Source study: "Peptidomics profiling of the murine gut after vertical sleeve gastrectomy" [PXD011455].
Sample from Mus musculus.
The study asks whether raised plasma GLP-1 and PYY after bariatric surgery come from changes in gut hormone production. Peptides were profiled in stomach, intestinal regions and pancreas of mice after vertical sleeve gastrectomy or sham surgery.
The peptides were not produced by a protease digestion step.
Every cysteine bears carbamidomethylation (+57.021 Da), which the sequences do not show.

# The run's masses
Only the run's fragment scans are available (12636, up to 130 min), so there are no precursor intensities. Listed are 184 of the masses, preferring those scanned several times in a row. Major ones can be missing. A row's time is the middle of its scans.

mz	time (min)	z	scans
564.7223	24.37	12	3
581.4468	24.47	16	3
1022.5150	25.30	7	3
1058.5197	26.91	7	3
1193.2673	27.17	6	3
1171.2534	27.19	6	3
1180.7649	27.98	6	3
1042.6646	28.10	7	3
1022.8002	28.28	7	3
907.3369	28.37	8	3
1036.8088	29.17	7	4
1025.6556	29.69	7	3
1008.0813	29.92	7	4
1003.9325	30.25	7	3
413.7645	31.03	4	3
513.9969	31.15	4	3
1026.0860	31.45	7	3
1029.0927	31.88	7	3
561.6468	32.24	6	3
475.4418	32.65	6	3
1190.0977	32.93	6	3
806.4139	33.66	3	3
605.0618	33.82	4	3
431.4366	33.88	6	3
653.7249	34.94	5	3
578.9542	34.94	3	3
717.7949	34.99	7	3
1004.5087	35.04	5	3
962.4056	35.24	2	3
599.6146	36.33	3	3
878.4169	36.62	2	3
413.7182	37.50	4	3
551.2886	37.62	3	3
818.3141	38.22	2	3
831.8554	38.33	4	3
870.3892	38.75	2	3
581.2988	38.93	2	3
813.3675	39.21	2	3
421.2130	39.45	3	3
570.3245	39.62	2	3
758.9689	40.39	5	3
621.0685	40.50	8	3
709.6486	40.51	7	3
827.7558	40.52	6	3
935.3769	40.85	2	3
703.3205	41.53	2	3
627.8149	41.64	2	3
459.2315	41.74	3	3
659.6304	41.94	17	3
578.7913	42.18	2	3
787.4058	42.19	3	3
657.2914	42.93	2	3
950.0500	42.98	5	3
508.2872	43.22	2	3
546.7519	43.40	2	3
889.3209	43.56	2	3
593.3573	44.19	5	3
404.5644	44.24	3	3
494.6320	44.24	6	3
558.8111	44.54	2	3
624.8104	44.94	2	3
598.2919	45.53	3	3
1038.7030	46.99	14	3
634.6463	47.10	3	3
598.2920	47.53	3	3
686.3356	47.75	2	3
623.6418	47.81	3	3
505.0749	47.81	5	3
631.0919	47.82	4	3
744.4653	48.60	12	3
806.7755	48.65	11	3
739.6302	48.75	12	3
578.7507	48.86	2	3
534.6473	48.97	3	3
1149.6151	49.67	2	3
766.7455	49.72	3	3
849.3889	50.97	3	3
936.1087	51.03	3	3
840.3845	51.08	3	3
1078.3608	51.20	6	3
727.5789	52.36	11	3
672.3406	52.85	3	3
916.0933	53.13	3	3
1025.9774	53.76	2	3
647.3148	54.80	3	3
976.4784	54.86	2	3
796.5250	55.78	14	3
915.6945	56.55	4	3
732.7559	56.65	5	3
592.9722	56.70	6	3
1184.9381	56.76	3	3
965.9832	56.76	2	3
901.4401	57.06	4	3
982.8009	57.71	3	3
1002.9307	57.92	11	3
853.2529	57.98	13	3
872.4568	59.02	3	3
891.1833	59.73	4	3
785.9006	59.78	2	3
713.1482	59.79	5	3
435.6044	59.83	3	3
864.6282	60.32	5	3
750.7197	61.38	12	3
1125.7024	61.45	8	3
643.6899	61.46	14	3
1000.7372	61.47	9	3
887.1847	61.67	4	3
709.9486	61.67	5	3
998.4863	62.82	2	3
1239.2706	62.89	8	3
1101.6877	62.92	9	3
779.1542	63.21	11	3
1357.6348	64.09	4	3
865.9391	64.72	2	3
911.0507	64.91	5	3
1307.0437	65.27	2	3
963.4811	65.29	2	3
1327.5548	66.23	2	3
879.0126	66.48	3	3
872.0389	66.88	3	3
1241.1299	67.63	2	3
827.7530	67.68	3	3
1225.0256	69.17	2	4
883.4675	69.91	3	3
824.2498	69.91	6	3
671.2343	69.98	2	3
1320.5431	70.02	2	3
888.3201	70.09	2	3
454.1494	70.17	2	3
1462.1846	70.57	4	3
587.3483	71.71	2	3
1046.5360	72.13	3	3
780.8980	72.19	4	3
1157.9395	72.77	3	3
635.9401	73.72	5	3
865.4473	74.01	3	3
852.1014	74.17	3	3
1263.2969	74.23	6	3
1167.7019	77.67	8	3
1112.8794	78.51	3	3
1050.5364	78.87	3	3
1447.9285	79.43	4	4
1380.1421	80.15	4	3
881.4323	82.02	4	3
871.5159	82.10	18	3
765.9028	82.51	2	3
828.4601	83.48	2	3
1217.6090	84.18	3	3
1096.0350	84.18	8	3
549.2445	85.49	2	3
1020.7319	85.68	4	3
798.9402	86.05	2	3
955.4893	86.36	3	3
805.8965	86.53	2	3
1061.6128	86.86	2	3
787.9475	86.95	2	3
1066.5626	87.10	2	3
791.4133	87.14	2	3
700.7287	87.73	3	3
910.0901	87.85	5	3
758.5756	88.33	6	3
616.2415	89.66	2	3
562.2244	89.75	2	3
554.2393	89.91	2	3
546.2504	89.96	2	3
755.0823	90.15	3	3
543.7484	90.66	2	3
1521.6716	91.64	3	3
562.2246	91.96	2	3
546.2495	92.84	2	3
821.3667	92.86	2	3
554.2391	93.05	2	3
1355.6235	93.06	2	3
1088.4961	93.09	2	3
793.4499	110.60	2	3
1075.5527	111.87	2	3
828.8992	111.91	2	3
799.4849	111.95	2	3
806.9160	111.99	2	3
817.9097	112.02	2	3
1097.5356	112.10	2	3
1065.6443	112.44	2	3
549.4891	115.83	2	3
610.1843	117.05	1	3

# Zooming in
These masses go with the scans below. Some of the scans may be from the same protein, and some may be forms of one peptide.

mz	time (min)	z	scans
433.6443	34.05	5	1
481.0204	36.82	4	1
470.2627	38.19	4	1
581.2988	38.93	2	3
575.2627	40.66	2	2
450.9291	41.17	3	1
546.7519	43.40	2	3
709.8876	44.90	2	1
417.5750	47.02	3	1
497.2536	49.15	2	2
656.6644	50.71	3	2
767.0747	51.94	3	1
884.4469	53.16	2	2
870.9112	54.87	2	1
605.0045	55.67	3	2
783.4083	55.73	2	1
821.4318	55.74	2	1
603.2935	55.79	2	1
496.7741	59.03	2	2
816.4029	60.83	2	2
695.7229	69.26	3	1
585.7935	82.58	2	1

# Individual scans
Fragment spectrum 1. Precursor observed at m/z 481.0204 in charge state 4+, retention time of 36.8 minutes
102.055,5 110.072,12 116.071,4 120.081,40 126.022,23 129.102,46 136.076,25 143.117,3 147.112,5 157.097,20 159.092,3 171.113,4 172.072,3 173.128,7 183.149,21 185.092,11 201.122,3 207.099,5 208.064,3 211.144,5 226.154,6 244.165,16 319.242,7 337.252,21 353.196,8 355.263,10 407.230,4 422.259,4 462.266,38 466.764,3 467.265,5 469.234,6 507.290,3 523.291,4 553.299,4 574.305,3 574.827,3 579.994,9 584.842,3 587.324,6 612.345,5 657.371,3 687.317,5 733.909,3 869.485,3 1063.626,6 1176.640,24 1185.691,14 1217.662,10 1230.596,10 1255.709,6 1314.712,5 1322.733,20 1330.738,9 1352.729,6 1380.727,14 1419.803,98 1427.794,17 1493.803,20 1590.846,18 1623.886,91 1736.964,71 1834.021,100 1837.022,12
Candidate: SPIGFPHKRPHFLYPK
Confidence in the match: firm
From: Clusterin (Clu, Q06890)
Annotated peaks: 110.072 immonium H; 120.081 immonium F; 129.102 y1-H2O; 136.076 immonium Y; 143.117 int. IG-CO; 147.112 y1; 157.097 a2; 171.113 int. IG; 183.149 int. PI-CO; 185.092 b2; 211.144 int. PI; 226.154 y2-H2O; 244.165 y2; 407.230 y3; 422.259 int. HKR; 584.842 y9-NH3++; 1185.691 y9; 1322.733 y10; 1419.803 y11; 1623.886 y13; 1736.964 y14; 1834.021 y15

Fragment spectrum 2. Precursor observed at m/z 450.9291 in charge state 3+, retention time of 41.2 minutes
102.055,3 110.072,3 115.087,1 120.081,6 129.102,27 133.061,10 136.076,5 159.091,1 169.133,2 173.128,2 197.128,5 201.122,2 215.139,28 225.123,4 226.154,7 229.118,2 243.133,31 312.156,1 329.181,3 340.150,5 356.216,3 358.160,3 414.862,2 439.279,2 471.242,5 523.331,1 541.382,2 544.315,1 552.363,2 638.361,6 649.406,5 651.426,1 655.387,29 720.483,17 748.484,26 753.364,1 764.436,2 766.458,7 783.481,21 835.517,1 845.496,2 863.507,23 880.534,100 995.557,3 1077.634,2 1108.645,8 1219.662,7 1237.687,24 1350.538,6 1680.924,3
Candidate: IELDPKGRIPVN
Confidence in the match: firm
From: Dihydrolipoyl dehydrogenase, mitochondrial (Dld, O08749)
Annotated peaks: 102.055 immonium E; 133.061 y1; 169.133 int. PV-CO; 197.128 int. PV; 201.122 int. LD-CO; 215.139 a2; 225.123 b2-H2O; 226.154 int. PK; 229.118 int. LD; 243.133 b2; 312.156 y3-NH3; 329.181 y3; 340.150 int. ELD-H2O; 356.216 b3; 358.160 int. ELD; 439.279 int. PKGR; 471.242 b4; 552.363 int. PKGRI; 638.361 y6-NH3; 655.387 y6; 766.458 y7-NH3; 783.481 y7; 863.507 y8-NH3; 880.534 y8; 995.557 y9; 1108.645 y10; 1237.687 y11

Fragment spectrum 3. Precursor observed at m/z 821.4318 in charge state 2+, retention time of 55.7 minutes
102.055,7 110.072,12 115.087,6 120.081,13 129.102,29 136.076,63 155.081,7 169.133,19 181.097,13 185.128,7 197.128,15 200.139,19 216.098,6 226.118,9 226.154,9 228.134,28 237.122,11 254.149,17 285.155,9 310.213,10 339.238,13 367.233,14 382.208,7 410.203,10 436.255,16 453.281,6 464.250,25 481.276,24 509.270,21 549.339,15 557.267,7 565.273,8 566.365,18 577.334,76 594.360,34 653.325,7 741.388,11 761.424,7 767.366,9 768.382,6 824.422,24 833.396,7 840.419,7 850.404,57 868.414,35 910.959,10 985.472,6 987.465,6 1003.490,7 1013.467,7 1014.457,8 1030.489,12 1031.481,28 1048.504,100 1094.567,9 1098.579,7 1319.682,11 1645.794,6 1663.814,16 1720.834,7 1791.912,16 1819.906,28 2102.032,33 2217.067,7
Candidate: NLGPVLPPTNVGSNTY-(amid)
Confidence in the match: good
From: Islet amyloid polypeptide (Iapp, P12968)
Annotated peaks: 136.076 immonium Y; 181.097 y1; 200.139 a2; 228.134 b2; 254.149 int. GPV; 285.155 b3; 310.213 int. PVL; 367.233 int. LGPV; 382.208 b4; 410.203 int. PPTN; 453.281 a5; 464.250 b5-NH3; 481.276 b5; 509.270 int. PPTNV; 566.365 a6; 577.334 b6-NH3; 594.360 b6; 1030.489 y10-H2O; 1031.481 y10-NH3; 1048.504 y10

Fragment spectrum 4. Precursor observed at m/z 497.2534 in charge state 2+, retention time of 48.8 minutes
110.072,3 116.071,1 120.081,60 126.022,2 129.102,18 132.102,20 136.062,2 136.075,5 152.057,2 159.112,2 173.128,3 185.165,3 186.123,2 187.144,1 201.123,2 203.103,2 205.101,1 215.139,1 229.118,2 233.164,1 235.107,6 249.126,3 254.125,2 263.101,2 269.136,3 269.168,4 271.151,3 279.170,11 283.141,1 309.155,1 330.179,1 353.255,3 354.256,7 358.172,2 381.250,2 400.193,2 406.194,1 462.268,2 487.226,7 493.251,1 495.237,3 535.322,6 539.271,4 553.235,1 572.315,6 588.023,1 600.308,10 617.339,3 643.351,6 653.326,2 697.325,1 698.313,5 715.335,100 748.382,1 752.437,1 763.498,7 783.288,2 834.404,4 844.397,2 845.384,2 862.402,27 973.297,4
Candidate: NRESLDFL
Confidence in the match: firm
From: Islet amyloid polypeptide (Iapp, P12968)
Annotated peaks: 120.081 immonium F; 132.102 y1; 173.128 int. SL-CO; 201.123 int. SL; 229.118 int. LD; 235.107 int. DF-CO; 254.125 b2-NH3; 263.101 int. DF; 271.151 b2; 279.170 y2; 358.172 b6++; 400.193 b3; 487.226 b4; 572.315 a5; 600.308 b5; 697.325 b6-H2O; 698.313 b6-NH3; 715.335 b6; 834.404 a7; 844.397 b7-H2O; 845.384 b7-NH3; 862.402 b7

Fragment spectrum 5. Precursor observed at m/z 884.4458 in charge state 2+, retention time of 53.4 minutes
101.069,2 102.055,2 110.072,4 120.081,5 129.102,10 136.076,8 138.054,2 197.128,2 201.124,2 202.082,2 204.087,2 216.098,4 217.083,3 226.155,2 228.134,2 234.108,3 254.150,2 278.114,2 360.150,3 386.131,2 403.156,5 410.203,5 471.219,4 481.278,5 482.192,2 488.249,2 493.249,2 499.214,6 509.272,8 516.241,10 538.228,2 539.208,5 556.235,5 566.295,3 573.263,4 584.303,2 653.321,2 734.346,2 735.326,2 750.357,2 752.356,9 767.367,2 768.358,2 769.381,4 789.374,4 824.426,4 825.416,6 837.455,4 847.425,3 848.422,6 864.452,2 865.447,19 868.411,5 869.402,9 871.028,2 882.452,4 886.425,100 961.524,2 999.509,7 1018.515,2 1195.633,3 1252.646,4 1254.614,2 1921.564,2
Candidate: SSNNLGPVLPPTNVGSNT
Confidence in the match: good
From: Islet amyloid polypeptide (Iapp, P12968)
Annotated peaks: 102.055 y1-H2O; 197.128 int. PV; 202.082 int. SN; 216.098 y2-H2O; 217.083 y2-NH3; 228.134 int. NL; 234.108 y2; 254.150 int. GPV; 360.150 y4-H2O; 386.131 b4-NH3; 403.156 b4; 410.203 int. PPTN; 488.249 a5; 499.214 b5-NH3; 509.272 int. PPTNV; 516.241 b5; 556.235 b6-NH3; 566.295 int. PPTNVG; 573.263 b6; 752.356 b8-NH3; 769.381 b8; 789.374 y8; 864.452 b9-H2O; 865.447 b9-NH3; 868.411 y9-H2O; 869.402 y9-NH3; 886.425 y9; 999.509 y10; 1195.633 y12; 1252.646 y13

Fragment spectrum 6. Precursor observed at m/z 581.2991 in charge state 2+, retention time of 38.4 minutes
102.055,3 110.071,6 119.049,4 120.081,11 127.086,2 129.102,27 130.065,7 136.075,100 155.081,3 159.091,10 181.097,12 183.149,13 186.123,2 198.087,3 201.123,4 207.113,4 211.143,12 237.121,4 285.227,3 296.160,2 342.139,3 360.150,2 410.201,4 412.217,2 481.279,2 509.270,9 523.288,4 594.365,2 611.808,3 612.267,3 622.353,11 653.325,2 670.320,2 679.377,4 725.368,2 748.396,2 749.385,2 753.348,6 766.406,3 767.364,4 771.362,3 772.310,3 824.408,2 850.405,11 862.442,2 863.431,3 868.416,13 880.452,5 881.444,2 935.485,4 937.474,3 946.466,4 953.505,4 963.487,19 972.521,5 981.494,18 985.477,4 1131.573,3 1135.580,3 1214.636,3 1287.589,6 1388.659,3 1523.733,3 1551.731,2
Candidate: LPPTNVGSNTY-(amid)
Confidence in the match: firm
From: Islet amyloid polypeptide (Iapp, P12968)
Annotated peaks: 136.075 immonium Y; 181.097 y1; 183.149 a2; 211.143 b2; 296.160 int. PPT; 360.150 int. GSNT; 410.201 int. PPTN; 412.217 int. PTNV; 509.270 int. PPTNV; 523.288 b5; 622.353 b6; 679.377 b7; 748.396 b8-H2O; 749.385 b8-NH3; 753.348 y7; 766.406 b8; 862.442 b9-H2O; 863.431 b9-NH3; 880.452 b9; 953.505 a10; 963.487 b10-H2O; 981.494 b10

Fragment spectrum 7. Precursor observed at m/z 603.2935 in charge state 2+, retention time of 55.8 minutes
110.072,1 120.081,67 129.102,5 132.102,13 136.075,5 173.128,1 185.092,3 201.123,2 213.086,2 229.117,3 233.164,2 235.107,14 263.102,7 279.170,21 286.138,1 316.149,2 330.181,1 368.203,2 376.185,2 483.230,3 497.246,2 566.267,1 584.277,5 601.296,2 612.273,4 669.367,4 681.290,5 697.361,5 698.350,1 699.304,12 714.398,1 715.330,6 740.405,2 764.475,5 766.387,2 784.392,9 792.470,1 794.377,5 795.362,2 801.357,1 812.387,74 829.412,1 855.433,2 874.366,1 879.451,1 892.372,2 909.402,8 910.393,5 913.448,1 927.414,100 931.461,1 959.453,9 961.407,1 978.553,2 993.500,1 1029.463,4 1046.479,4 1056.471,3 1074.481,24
Compared with scan 4, the neutral mass is about 212.08 Da heavier. Shared peaks include scan 4's y1 and y2. Shifted by that mass: that scan's b2 to 483.230 (b4 here), b3 to 612.273 (b5 here), b4 to 699.304 (b6 here), b5 to 812.387 (b7 here), b6 to 927.414 (b8 here).
Candidate: DPNRESLDFL
Confidence in the match: firm
From: Islet amyloid polypeptide (Iapp, P12968)
Annotated peaks: 120.081 immonium F; 132.102 y1; 173.128 int. SL-CO; 185.092 a2; 201.123 int. SL; 213.086 b2; 229.117 int. LD; 235.107 int. DF-CO; 263.102 int. DF; 279.170 y2; 316.149 int. SLD; 368.203 int. PNR; 376.185 y3-H2O; 483.230 b4; 497.246 int. PNRE; 584.277 a5; 612.273 b5; 681.290 b6-H2O; 697.361 int. PNRESL; 699.304 b6; 784.392 a7; 794.377 b7-H2O; 795.362 b7-NH3; 812.387 b7; 879.451 y7; 909.402 b8-H2O; 910.393 b8-NH3; 927.414 b8; 993.500 y8; 1056.471 b9-H2O; 1074.481 b9

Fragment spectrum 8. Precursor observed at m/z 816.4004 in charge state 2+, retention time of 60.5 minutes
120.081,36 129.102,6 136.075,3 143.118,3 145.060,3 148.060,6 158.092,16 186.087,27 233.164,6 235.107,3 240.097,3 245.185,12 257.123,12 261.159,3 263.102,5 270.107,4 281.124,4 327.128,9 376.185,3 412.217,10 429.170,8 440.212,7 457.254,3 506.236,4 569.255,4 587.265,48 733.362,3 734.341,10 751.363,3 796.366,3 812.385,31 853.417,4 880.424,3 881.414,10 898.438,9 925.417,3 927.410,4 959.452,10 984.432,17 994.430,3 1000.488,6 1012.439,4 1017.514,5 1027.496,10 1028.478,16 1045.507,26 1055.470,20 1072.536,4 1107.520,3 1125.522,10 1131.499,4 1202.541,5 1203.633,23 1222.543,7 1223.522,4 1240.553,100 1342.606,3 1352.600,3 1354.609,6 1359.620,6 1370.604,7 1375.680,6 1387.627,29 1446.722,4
Candidate: NAAGDPNRESLDFLL
Confidence in the match: good
From: Islet amyloid polypeptide (Iapp, P12968)
Annotated peaks: 120.081 immonium F; 158.092 a2; 186.087 b2; 233.164 int. FL-CO; 235.107 int. DF-CO; 240.097 b3-NH3; 245.185 y2; 257.123 b3; 261.159 int. FL; 263.102 int. DF; 270.107 int. GDP; 327.128 int. DPN; 376.185 int. LDF; 429.170 b5; 796.366 b8; 925.417 b9; 994.430 b10-H2O; 1012.439 b10; 1107.520 b11-H2O; 1125.522 b11; 1203.633 y10; 1222.543 b12-H2O; 1223.522 b12-NH3; 1240.553 b12; 1359.620 a13; 1370.604 b13-NH3; 1375.680 y12; 1387.627 b13; 1446.722 y13

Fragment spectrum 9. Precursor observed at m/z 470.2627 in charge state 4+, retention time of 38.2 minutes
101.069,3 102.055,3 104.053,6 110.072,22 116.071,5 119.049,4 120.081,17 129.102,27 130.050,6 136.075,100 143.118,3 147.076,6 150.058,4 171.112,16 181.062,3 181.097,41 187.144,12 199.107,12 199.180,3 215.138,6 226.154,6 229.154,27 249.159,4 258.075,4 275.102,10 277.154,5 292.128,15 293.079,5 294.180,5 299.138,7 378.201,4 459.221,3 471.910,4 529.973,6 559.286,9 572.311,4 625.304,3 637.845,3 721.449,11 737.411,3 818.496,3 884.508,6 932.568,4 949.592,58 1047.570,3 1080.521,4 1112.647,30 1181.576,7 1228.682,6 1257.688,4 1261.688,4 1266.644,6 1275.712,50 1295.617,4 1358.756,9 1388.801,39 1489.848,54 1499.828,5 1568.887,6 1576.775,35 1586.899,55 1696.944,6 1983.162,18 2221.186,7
Candidate: YQPTIYYPKRPNKPL
Confidence in the match: firm
From: NAD(P)H-hydrate epimerase (Naxe, Q8K4Z3)
Annotated peaks: 101.069 immonium Q; 136.075 immonium Y; 171.112 int. PT-CO; 181.097 int. PT-H2O; 187.144 int. TI-CO; 199.107 int. PT; 215.138 int. TI; 226.154 int. PK; 229.154 y2; 249.159 int. IY-CO; 275.102 b2-NH3; 277.154 int. IY; 292.128 b2; 378.201 int. TIY; 721.449 int. PKRPNK; 932.568 y8-NH3; 949.592 y8; 1112.647 y9; 1275.712 y10; 1388.801 y11; 1489.848 y12; 1568.887 y13-H2O; 1586.899 y13; 1696.944 y14-H2O

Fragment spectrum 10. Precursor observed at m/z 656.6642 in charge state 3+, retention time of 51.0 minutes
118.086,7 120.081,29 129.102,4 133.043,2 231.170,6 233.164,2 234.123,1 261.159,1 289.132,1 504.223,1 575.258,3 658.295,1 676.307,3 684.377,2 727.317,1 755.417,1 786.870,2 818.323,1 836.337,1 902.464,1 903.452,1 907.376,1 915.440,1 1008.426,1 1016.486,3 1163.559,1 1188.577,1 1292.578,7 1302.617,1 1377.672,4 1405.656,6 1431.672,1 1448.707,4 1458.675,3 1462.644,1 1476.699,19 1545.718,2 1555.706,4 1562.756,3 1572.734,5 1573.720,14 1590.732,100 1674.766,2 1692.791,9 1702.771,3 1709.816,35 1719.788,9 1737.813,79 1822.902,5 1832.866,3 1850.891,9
Candidate: KCNTATCATQRLANFLV
Confidence in the match: firm
From: Islet amyloid polypeptide (Iapp, P12968)
Annotated peaks: 118.086 y1; 120.081 immonium F; 133.043 immonium C(cam); 231.170 y2; 233.164 int. FL-CO; 261.159 int. FL; 289.132 b2; 504.223 b4; 575.258 b5; 658.295 b6-H2O; 676.307 b6; 786.870 b14-H2O++; 818.323 b7-H2O; 836.337 b7; 907.376 b8; 1008.426 b9; 1292.578 b11; 1377.672 a12; 1405.656 b12; 1448.707 a13; 1458.675 b13-H2O; 1476.699 b13; 1562.756 a14; 1572.734 b14-H2O; 1573.720 b14-NH3; 1590.732 b14; 1709.816 a15; 1719.788 b15-H2O; 1737.813 b15; 1822.902 a16; 1832.866 b16-H2O; 1850.891 b16

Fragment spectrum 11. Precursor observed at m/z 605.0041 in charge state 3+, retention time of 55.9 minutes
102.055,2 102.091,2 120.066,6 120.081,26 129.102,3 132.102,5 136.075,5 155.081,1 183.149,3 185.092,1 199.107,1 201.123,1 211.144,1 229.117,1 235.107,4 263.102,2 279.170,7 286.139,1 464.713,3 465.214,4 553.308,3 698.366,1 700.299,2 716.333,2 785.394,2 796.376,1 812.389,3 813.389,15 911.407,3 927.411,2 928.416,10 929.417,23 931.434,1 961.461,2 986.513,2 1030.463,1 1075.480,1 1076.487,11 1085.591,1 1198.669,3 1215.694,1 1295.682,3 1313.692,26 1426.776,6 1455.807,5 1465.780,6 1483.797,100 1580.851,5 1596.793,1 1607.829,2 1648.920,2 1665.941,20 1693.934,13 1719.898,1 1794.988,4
Candidate: RPAIDYNRVLDLGPIT
Confidence in the match: firm
From: Pancreatic secretory granule membrane major glycoprotein GP2 (Gp2, Q9D733)
Annotated peaks: 102.055 y1-H2O; 120.066 y1; 136.075 immonium Y; 155.081 int. GP; 183.149 int. PI-CO; 201.123 int. ID-CO; 211.144 int. PI; 229.117 int. ID; 286.139 int. DLG; 553.308 b5; 698.366 b6-H2O; 813.389 b7-NH3; 986.513 b8; 1085.591 b9; 1198.669 b10; 1295.682 b11-H2O; 1313.692 b11; 1426.776 b12; 1455.807 a13; 1465.780 b13-H2O; 1483.797 b13; 1580.851 b14; 1665.941 a15; 1693.934 b15

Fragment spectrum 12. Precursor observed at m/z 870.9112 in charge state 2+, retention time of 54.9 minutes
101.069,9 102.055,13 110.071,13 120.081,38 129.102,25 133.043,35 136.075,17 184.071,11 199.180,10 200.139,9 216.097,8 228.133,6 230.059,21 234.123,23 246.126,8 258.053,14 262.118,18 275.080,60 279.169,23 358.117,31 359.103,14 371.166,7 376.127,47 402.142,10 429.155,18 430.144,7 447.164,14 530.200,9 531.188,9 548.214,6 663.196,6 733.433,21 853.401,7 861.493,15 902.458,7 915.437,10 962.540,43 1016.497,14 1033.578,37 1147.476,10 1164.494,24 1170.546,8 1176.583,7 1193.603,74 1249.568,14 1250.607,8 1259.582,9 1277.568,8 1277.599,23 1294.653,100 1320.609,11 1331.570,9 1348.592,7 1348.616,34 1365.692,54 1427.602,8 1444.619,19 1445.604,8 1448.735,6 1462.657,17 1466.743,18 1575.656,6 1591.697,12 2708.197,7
Candidate: CNTATCATQRLANFL
Confidence in the match: firm
From: Islet amyloid polypeptide (Iapp, P12968)
Annotated peaks: 120.081 immonium F; 133.043 a1; 216.097 int. NT; 234.123 int. NF-CO; 258.053 b2-NH3; 262.118 int. NF; 275.080 b2; 279.169 y2; 358.117 b3-H2O; 359.103 b3-NH3; 376.127 b3; 429.155 b4-H2O; 430.144 b4-NH3; 447.164 b4; 530.200 b5-H2O; 531.188 b5-NH3; 548.214 b5; 733.433 y6; 861.493 y7; 962.540 y8; 1033.578 y9; 1147.476 b10-NH3; 1164.494 b10; 1176.583 y10-NH3; 1193.603 y10; 1249.568 a11; 1277.568 b11; 1294.653 y11; 1320.609 a12; 1331.570 b12-NH3; 1348.616 b12; 1365.692 y12; 1444.619 b13-H2O; 1445.604 b13-NH3; 1448.735 y13-H2O; 1462.657 b13; 1466.743 y13; 1591.697 b14-H2O

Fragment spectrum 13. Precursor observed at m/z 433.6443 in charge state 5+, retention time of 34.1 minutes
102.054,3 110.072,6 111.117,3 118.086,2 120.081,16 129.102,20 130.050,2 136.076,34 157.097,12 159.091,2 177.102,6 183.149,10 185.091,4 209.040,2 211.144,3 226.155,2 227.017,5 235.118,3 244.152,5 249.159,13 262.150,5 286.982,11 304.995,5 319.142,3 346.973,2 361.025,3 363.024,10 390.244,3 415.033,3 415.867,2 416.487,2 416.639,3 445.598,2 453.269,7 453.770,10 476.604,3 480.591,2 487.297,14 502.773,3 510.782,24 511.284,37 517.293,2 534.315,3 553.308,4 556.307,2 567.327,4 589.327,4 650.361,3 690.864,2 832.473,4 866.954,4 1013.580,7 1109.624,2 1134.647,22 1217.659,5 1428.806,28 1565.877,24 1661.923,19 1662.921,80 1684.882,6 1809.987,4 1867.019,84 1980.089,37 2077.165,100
Against scan 1, the neutral mass is about 243.13 Da heavier. The peaks in common include scan 1's b2. Moved by the same mass: that scan's y1 to 390.244 (y3 here), y2 to 487.297 (y4 here), y3 to 650.361 (y5 here), y9 to 1428.806 (y11 here), y10 to 1565.877 (y12 here).
Candidate: SPIGFPHKRPHFLYPKSR
Confidence in the match: firm
From: Clusterin (Clu, Q06890)
Annotated peaks: 110.072 immonium H; 120.081 immonium F; 136.076 immonium Y; 157.097 a2; 183.149 int. PI-CO; 185.091 b2; 211.144 int. PI; 226.155 int. PK; 235.118 int. PH; 244.152 y4++; 262.150 y2; 390.244 y3; 487.297 y4; 510.782 b9++; 650.361 y5; 1428.806 y11; 1565.877 y12; 1662.921 y13; 1809.987 y14; 1867.019 y15; 1980.089 y16; 2077.165 y17

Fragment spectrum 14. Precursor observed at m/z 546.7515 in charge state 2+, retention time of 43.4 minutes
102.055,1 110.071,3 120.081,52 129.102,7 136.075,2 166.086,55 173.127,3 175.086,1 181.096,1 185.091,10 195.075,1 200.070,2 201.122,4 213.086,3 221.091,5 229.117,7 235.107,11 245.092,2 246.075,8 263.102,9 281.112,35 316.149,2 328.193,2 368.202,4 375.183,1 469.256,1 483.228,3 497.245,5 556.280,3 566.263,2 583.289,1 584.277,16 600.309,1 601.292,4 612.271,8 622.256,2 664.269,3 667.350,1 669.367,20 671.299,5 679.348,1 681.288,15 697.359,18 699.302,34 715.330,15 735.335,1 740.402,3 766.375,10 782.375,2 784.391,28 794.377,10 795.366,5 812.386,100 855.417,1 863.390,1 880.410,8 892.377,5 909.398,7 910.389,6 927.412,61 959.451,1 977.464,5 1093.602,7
Compared with scan 7, the neutral mass is about 113.08 Da lighter. Recurring here: that scan's b2, b4, b5, b6, b7 and b8. Shifted by that mass: that scan's y2 to 166.086 (y1 here), y7 to 766.375 (y6 here), y8 to 880.410 (y7 here).
Candidate: DPNRESLDF
Confidence in the match: firm
From: Islet amyloid polypeptide (Iapp, P12968)
Annotated peaks: 102.055 immonium E; 120.081 immonium F; 166.086 y1; 173.127 int. SL-CO; 185.091 a2; 195.075 b2-H2O; 201.122 int. SL; 213.086 b2; 229.117 int. LD; 263.102 y2-H2O; 281.112 y2; 316.149 int. SLD; 368.202 int. PNR; 483.228 b4; 497.245 int. PNRE; 584.277 a5; 612.271 b5; 681.288 b6-H2O; 697.359 int. PNRESL; 699.302 b6; 766.375 y6; 784.391 a7; 794.377 b7-H2O; 795.366 b7-NH3; 812.386 b7; 863.390 y7-NH3; 880.410 y7; 909.398 b8-H2O; 910.389 b8-NH3; 927.412 b8; 959.451 y8-H2O; 977.464 y8

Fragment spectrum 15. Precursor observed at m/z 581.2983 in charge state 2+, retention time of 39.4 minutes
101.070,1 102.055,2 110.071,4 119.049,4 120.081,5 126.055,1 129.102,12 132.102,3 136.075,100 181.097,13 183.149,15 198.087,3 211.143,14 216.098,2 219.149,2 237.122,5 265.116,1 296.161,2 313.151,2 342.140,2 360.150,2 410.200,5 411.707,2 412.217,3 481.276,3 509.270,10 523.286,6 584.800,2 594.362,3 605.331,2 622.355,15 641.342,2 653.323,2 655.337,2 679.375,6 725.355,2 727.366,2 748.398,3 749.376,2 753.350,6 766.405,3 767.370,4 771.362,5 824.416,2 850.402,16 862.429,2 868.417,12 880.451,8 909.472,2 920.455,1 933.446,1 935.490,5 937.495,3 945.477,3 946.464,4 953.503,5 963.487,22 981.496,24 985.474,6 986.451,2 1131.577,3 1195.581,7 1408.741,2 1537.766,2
Same precursor as scan 6. Recurring here: scan 6's b5, b6, b7, b8, b9, b10, y1 and y7.
Candidate: LPPTNVGSNTY-(amid)
Confidence in the match: firm
From: Islet amyloid polypeptide (Iapp, P12968)
Annotated peaks: 136.075 immonium Y; 181.097 y1; 183.149 a2; 198.087 int. TN-H2O; 211.143 b2; 216.098 int. TN; 296.161 int. PPT; 313.151 int. PTN; 360.150 int. GSNT; 410.200 int. PPTN; 412.217 int. PTNV; 509.270 int. PPTNV; 523.286 b5; 594.362 a6; 605.331 b6-NH3; 622.355 b6; 679.375 b7; 748.398 b8-H2O; 749.376 b8-NH3; 753.350 y7; 766.405 b8; 880.451 b9; 933.446 y9-H2O; 953.503 a10; 963.487 b10-H2O; 981.496 b10

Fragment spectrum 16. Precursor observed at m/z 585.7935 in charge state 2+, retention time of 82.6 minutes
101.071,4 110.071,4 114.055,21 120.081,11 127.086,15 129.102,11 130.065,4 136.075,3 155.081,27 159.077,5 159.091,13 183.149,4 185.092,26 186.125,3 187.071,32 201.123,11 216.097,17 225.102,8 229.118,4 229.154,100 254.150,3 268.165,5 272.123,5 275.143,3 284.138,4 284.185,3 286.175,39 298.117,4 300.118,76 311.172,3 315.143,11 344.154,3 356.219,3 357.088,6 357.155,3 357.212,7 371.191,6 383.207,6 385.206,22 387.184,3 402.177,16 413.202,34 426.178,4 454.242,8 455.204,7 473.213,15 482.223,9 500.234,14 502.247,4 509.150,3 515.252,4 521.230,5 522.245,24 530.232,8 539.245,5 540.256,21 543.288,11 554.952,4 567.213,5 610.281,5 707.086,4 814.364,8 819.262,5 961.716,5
Candidate: (ac)-AADISQWAGPL
Confidence in the match: firm
From: Phosphatidylethanolamine-binding protein 1 (Pebp1, P70296)
Annotated peaks: 101.071 immonium Q; 114.055 b1; 127.086 int. GP-CO; 155.081 int. GP; 159.077 int. AD-CO; 159.091 immonium W; 185.092 b2; 187.071 int. AD; 201.123 int. IS; 216.097 int. SQ; 229.118 int. DI; 229.154 y2; 268.165 y3-H2O; 272.123 a3; 286.175 y3; 300.118 b3; 315.143 int. QW; 357.212 y4; 385.206 a4; 387.184 int. ADIS; 402.177 int. SQW; 413.202 b4; 473.213 int. SQWA; 482.223 b5-H2O; 500.234 b5; 543.288 y5; 610.281 b6-H2O; 814.364 b7

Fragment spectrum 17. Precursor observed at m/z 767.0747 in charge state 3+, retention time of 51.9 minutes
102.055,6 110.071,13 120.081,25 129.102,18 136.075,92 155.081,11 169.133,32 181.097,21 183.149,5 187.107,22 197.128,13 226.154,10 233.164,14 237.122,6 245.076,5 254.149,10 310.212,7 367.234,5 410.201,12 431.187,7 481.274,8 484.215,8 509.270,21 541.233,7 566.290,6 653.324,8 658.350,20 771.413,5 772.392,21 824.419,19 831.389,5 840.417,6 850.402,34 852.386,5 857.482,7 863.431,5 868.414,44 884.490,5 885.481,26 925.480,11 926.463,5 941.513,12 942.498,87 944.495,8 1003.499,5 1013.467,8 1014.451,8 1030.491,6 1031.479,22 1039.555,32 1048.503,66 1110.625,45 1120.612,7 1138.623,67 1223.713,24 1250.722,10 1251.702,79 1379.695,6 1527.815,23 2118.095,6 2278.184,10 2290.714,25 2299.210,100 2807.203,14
Candidate: LVRSSNNLGPVLPPTNVGSNTY
Confidence in the match: good
From: Islet amyloid polypeptide (Iapp, P12968)
Annotated peaks: 136.075 immonium Y; 541.233 y5; 771.413 b7; 884.490 b8; 941.513 b9; 1031.479 y10-H2O; 1120.612 b11-NH3; 1250.722 b12; 2118.095 b21; 2299.210 precursor

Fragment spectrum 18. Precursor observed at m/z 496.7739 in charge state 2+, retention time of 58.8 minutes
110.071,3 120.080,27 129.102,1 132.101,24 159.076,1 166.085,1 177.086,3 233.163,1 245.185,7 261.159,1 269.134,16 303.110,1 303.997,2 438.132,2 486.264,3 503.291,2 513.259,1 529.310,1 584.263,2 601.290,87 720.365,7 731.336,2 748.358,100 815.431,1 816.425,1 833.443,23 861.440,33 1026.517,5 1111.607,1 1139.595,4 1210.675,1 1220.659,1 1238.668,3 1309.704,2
Against scan 8, the neutral mass is about 639.25 Da lighter. Shared peaks include that scan's y2. Shifted by that mass: scan 8's b11 to 486.264 (b4 here), b12 to 601.290 (b5 here), b13 to 748.358 (b6 here).
Candidate: RESLDFLL
Confidence in the match: good
From: Islet amyloid polypeptide (Iapp, P12968)
Annotated peaks: 120.080 immonium F; 132.101 y1; 233.163 int. FL-CO; 245.185 y2; 261.159 int. FL; 486.264 b4; 584.263 b5-NH3; 601.290 b5; 720.365 a6; 731.336 b6-NH3; 748.358 b6; 833.443 a7; 861.440 b7

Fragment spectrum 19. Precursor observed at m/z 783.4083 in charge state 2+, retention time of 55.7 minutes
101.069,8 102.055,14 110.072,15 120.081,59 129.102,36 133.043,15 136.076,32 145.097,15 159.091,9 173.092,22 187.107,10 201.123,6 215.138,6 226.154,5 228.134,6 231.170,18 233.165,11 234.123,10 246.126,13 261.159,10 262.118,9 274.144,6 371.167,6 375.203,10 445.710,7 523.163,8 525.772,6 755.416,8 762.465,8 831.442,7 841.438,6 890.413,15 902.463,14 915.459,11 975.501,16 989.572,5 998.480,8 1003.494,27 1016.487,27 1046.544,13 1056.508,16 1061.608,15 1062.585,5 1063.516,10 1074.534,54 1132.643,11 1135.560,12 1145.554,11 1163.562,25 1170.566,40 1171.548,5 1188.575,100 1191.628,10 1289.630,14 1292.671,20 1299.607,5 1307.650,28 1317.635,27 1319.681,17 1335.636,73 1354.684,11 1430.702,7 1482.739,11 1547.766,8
Compared with scan 10, this peptide measures about 402.17 Da lighter. Recurring here: scan 10's y2. Shifted by that mass: that scan's b5 to 173.092 (b2 here), b11 to 890.413 (b8 here), b12 to 1003.494 (b9 here), b13 to 1074.534 (b10 here), b14 to 1188.575 (b11 here).
Candidate: TATCATQRLANFLV
Confidence in the match: firm
From: Islet amyloid polypeptide (Iapp, P12968)
Annotated peaks: 101.069 immonium Q; 120.081 immonium F; 133.043 immonium C(cam); 145.097 a2; 173.092 b2; 231.170 y2; 233.165 int. FL-CO; 234.123 int. NF-CO; 261.159 int. FL; 262.118 int. NF; 375.203 int. NFL; 445.710 b8++; 890.413 b8; 975.501 a9; 1003.494 b9; 1046.544 a10; 1061.608 y9; 1074.534 b10; 1132.643 y10; 1170.566 b11-H2O; 1171.548 b11-NH3; 1188.575 b11; 1292.671 y11; 1307.650 a12; 1317.635 b12-H2O; 1335.636 b12

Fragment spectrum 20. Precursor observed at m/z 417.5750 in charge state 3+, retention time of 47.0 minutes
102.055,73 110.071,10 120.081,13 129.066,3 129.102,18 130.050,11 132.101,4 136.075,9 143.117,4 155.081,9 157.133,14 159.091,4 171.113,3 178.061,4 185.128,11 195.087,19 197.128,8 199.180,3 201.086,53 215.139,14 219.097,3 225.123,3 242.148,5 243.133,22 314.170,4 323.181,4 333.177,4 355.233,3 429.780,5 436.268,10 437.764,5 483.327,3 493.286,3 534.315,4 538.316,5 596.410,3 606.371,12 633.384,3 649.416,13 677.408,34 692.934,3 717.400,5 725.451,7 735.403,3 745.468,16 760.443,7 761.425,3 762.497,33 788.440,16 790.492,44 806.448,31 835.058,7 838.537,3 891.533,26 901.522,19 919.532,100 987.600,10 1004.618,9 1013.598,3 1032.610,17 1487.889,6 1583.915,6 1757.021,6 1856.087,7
Candidate: GHKLGLALELEA
Confidence in the match: firm
From: Non-selective voltage-gated ion channel VDAC2 (Vdac2, Q60930)
Annotated peaks: 102.055 immonium E; 110.071 immonium H; 143.117 int. LG-CO; 157.133 int. LA-CO; 171.113 int. LG; 185.128 int. LA; 195.087 b2; 201.086 y2-H2O; 215.139 int. LE-CO; 219.097 y2; 225.123 int. LE-H2O; 242.148 int. GLA; 243.133 int. LE; 314.170 y3-H2O; 323.181 b3; 355.233 int. LGLA; 436.268 b4; 493.286 b5; 606.371 b6; 649.416 a7; 677.408 b7; 762.497 a8; 790.492 b8; 891.533 a9; 901.522 b9-H2O; 919.532 b9; 1004.618 a10; 1032.610 b10

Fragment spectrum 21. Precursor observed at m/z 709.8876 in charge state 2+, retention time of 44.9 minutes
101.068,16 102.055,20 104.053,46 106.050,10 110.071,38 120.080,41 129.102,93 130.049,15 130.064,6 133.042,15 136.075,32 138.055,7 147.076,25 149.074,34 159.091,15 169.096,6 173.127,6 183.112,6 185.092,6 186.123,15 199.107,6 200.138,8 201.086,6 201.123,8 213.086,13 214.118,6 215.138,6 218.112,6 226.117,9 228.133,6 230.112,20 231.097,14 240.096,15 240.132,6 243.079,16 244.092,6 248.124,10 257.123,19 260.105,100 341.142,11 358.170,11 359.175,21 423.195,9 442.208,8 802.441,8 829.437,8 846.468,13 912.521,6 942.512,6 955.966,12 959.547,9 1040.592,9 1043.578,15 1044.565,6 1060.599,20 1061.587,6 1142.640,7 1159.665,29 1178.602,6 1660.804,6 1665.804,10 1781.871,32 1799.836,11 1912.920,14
Candidate: MQVTLKTLQQQT
Confidence in the match: firm
From: UV excision repair protein RAD23 homolog B (Rad23b, P54728)
Annotated peaks: 102.055 y1-H2O; 104.053 immonium M; 230.112 y2-H2O; 231.097 y2-NH3; 243.079 b2-NH3; 248.124 y2; 260.105 b2; 358.170 y3-H2O; 359.175 b3; 442.208 b4-H2O; 802.441 b7; 829.437 y7-NH3; 846.468 y7; 942.512 y8-NH3; 959.547 y8; 1043.578 b9; 1060.599 y9; 1142.640 y10-NH3; 1159.665 y10

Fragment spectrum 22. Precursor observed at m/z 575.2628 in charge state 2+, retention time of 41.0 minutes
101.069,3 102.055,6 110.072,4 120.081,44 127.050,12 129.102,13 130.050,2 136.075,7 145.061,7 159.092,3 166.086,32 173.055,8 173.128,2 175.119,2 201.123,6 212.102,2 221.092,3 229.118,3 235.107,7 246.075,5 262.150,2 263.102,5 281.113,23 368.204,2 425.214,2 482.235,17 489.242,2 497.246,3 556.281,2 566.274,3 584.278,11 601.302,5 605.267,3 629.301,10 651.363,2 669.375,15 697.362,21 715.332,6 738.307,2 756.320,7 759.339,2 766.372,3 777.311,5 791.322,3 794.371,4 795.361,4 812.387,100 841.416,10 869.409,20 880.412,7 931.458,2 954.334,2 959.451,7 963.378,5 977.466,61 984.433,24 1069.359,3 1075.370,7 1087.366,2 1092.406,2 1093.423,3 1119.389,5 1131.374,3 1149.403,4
Relative to scan 14, this peptide measures about 57.02 Da heavier. Shared peaks include scan 14's y1, y2, y6, y7 and y8. Shifted by that mass: scan 14's b6 to 756.320 (b7 here), b7 to 869.409 (b8 here), b8 to 984.433 (b9 here).
Candidate: GDPNRESLDF
Confidence in the match: firm
From: Islet amyloid polypeptide (Iapp, P12968)
Annotated peaks: 102.055 immonium E; 120.081 immonium F; 145.061 a2; 166.086 y1; 173.055 b2; 173.128 int. SL-CO; 201.123 int. SL; 212.102 int. PN; 229.118 int. LD; 263.102 y2-H2O; 281.113 y2; 368.204 int. PNR; 497.246 int. PNRE; 584.278 int. PNRES; 697.362 int. PNRESL; 756.320 b7; 766.372 y6; 841.416 a8; 869.409 b8; 880.412 y7; 959.451 y8-H2O; 977.466 y8; 984.433 b9

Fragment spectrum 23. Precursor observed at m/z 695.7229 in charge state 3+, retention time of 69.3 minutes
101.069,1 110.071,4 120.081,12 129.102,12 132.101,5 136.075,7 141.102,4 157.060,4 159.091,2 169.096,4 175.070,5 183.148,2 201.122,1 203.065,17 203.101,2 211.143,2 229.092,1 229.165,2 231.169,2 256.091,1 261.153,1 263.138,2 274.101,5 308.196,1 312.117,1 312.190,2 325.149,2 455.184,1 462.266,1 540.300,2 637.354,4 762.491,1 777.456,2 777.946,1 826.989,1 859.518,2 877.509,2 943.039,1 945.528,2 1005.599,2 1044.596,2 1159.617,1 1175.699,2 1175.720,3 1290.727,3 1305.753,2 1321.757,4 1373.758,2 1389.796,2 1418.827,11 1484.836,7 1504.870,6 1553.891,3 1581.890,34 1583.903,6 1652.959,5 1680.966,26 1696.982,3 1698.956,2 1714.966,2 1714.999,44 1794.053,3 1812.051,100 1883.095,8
Candidate: SDAPPLTLDGIKDRVLYVL
Confidence in the match: firm
From: Acyl carrier protein, mitochondrial (Ndufab1, Q9CR21)
Annotated peaks: 132.101 y1; 136.075 immonium Y; 141.102 int. AP-CO; 169.096 int. AP; 175.070 a2; 183.148 int. PL-CO; 203.065 b2; 211.143 int. PL; 231.169 y2; 256.091 b3-H2O; 263.138 int. YV; 274.101 b3; 308.196 int. PPL; 312.190 int. PLT; 540.300 int. PLTLD; 637.354 y11-NH3++; 762.491 y6; 877.509 y7; 1005.599 y8; 1175.720 y10; 1290.727 y11; 1504.870 y13; 1696.982 y15-H2O; 1714.999 y15; 1794.053 y16-H2O; 1812.051 y16; 1883.095 y17

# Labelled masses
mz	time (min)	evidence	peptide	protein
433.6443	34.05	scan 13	SPIGFPHKRPHFLYPKSR	Clu
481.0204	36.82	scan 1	SPIGFPHKRPHFLYPK	Clu
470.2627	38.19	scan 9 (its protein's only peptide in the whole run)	YQPTIYYPKRPNKPL	Naxe (rests on one peptide)
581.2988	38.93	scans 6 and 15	LPPTNVGSNTY-(amid)	Iapp
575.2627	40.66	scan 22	GDPNRESLDF	Iapp
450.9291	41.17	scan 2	IELDPKGRIPVN	Dld
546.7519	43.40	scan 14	DPNRESLDF	Iapp
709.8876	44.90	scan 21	MQVTLKTLQQQT	Rad23b
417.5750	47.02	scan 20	GHKLGLALELEA	Vdac2
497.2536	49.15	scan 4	NRESLDFL	Iapp
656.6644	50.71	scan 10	KCNTATCATQRLANFLV	Iapp
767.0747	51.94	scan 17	LVRSSNNLGPVLPPTNVGSNTY	Iapp
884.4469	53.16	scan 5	SSNNLGPVLPPTNVGSNT	Iapp
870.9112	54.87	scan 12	CNTATCATQRLANFL	Iapp
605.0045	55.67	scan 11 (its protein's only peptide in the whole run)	RPAIDYNRVLDLGPIT	Gp2 (rests on one peptide)
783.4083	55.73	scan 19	TATCATQRLANFLV	Iapp
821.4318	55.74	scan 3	NLGPVLPPTNVGSNTY-(amid)	Iapp
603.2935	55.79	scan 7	DPNRESLDFL	Iapp
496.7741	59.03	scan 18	RESLDFLL	Iapp
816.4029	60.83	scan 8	NAAGDPNRESLDFLL	Iapp
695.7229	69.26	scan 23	SDAPPLTLDGIKDRVLYVL	Ndufab1
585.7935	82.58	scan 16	(ac)-AADISQWAGPL	Pebp1

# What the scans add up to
- Scans 1 and 13: 2 peptides of Clusterin (Clu, Q06890). These scans cover residues 206-223 of its 448 residues.
- Scans 3, 4, 5, 6, 7, 8, 10, 12, 14, 15, 17, 18, 19 and 22: 13 peptides of Islet amyloid polypeptide (Iapp, P12968). These scans cover residues 38-74 and 78-92 of its 93 residues.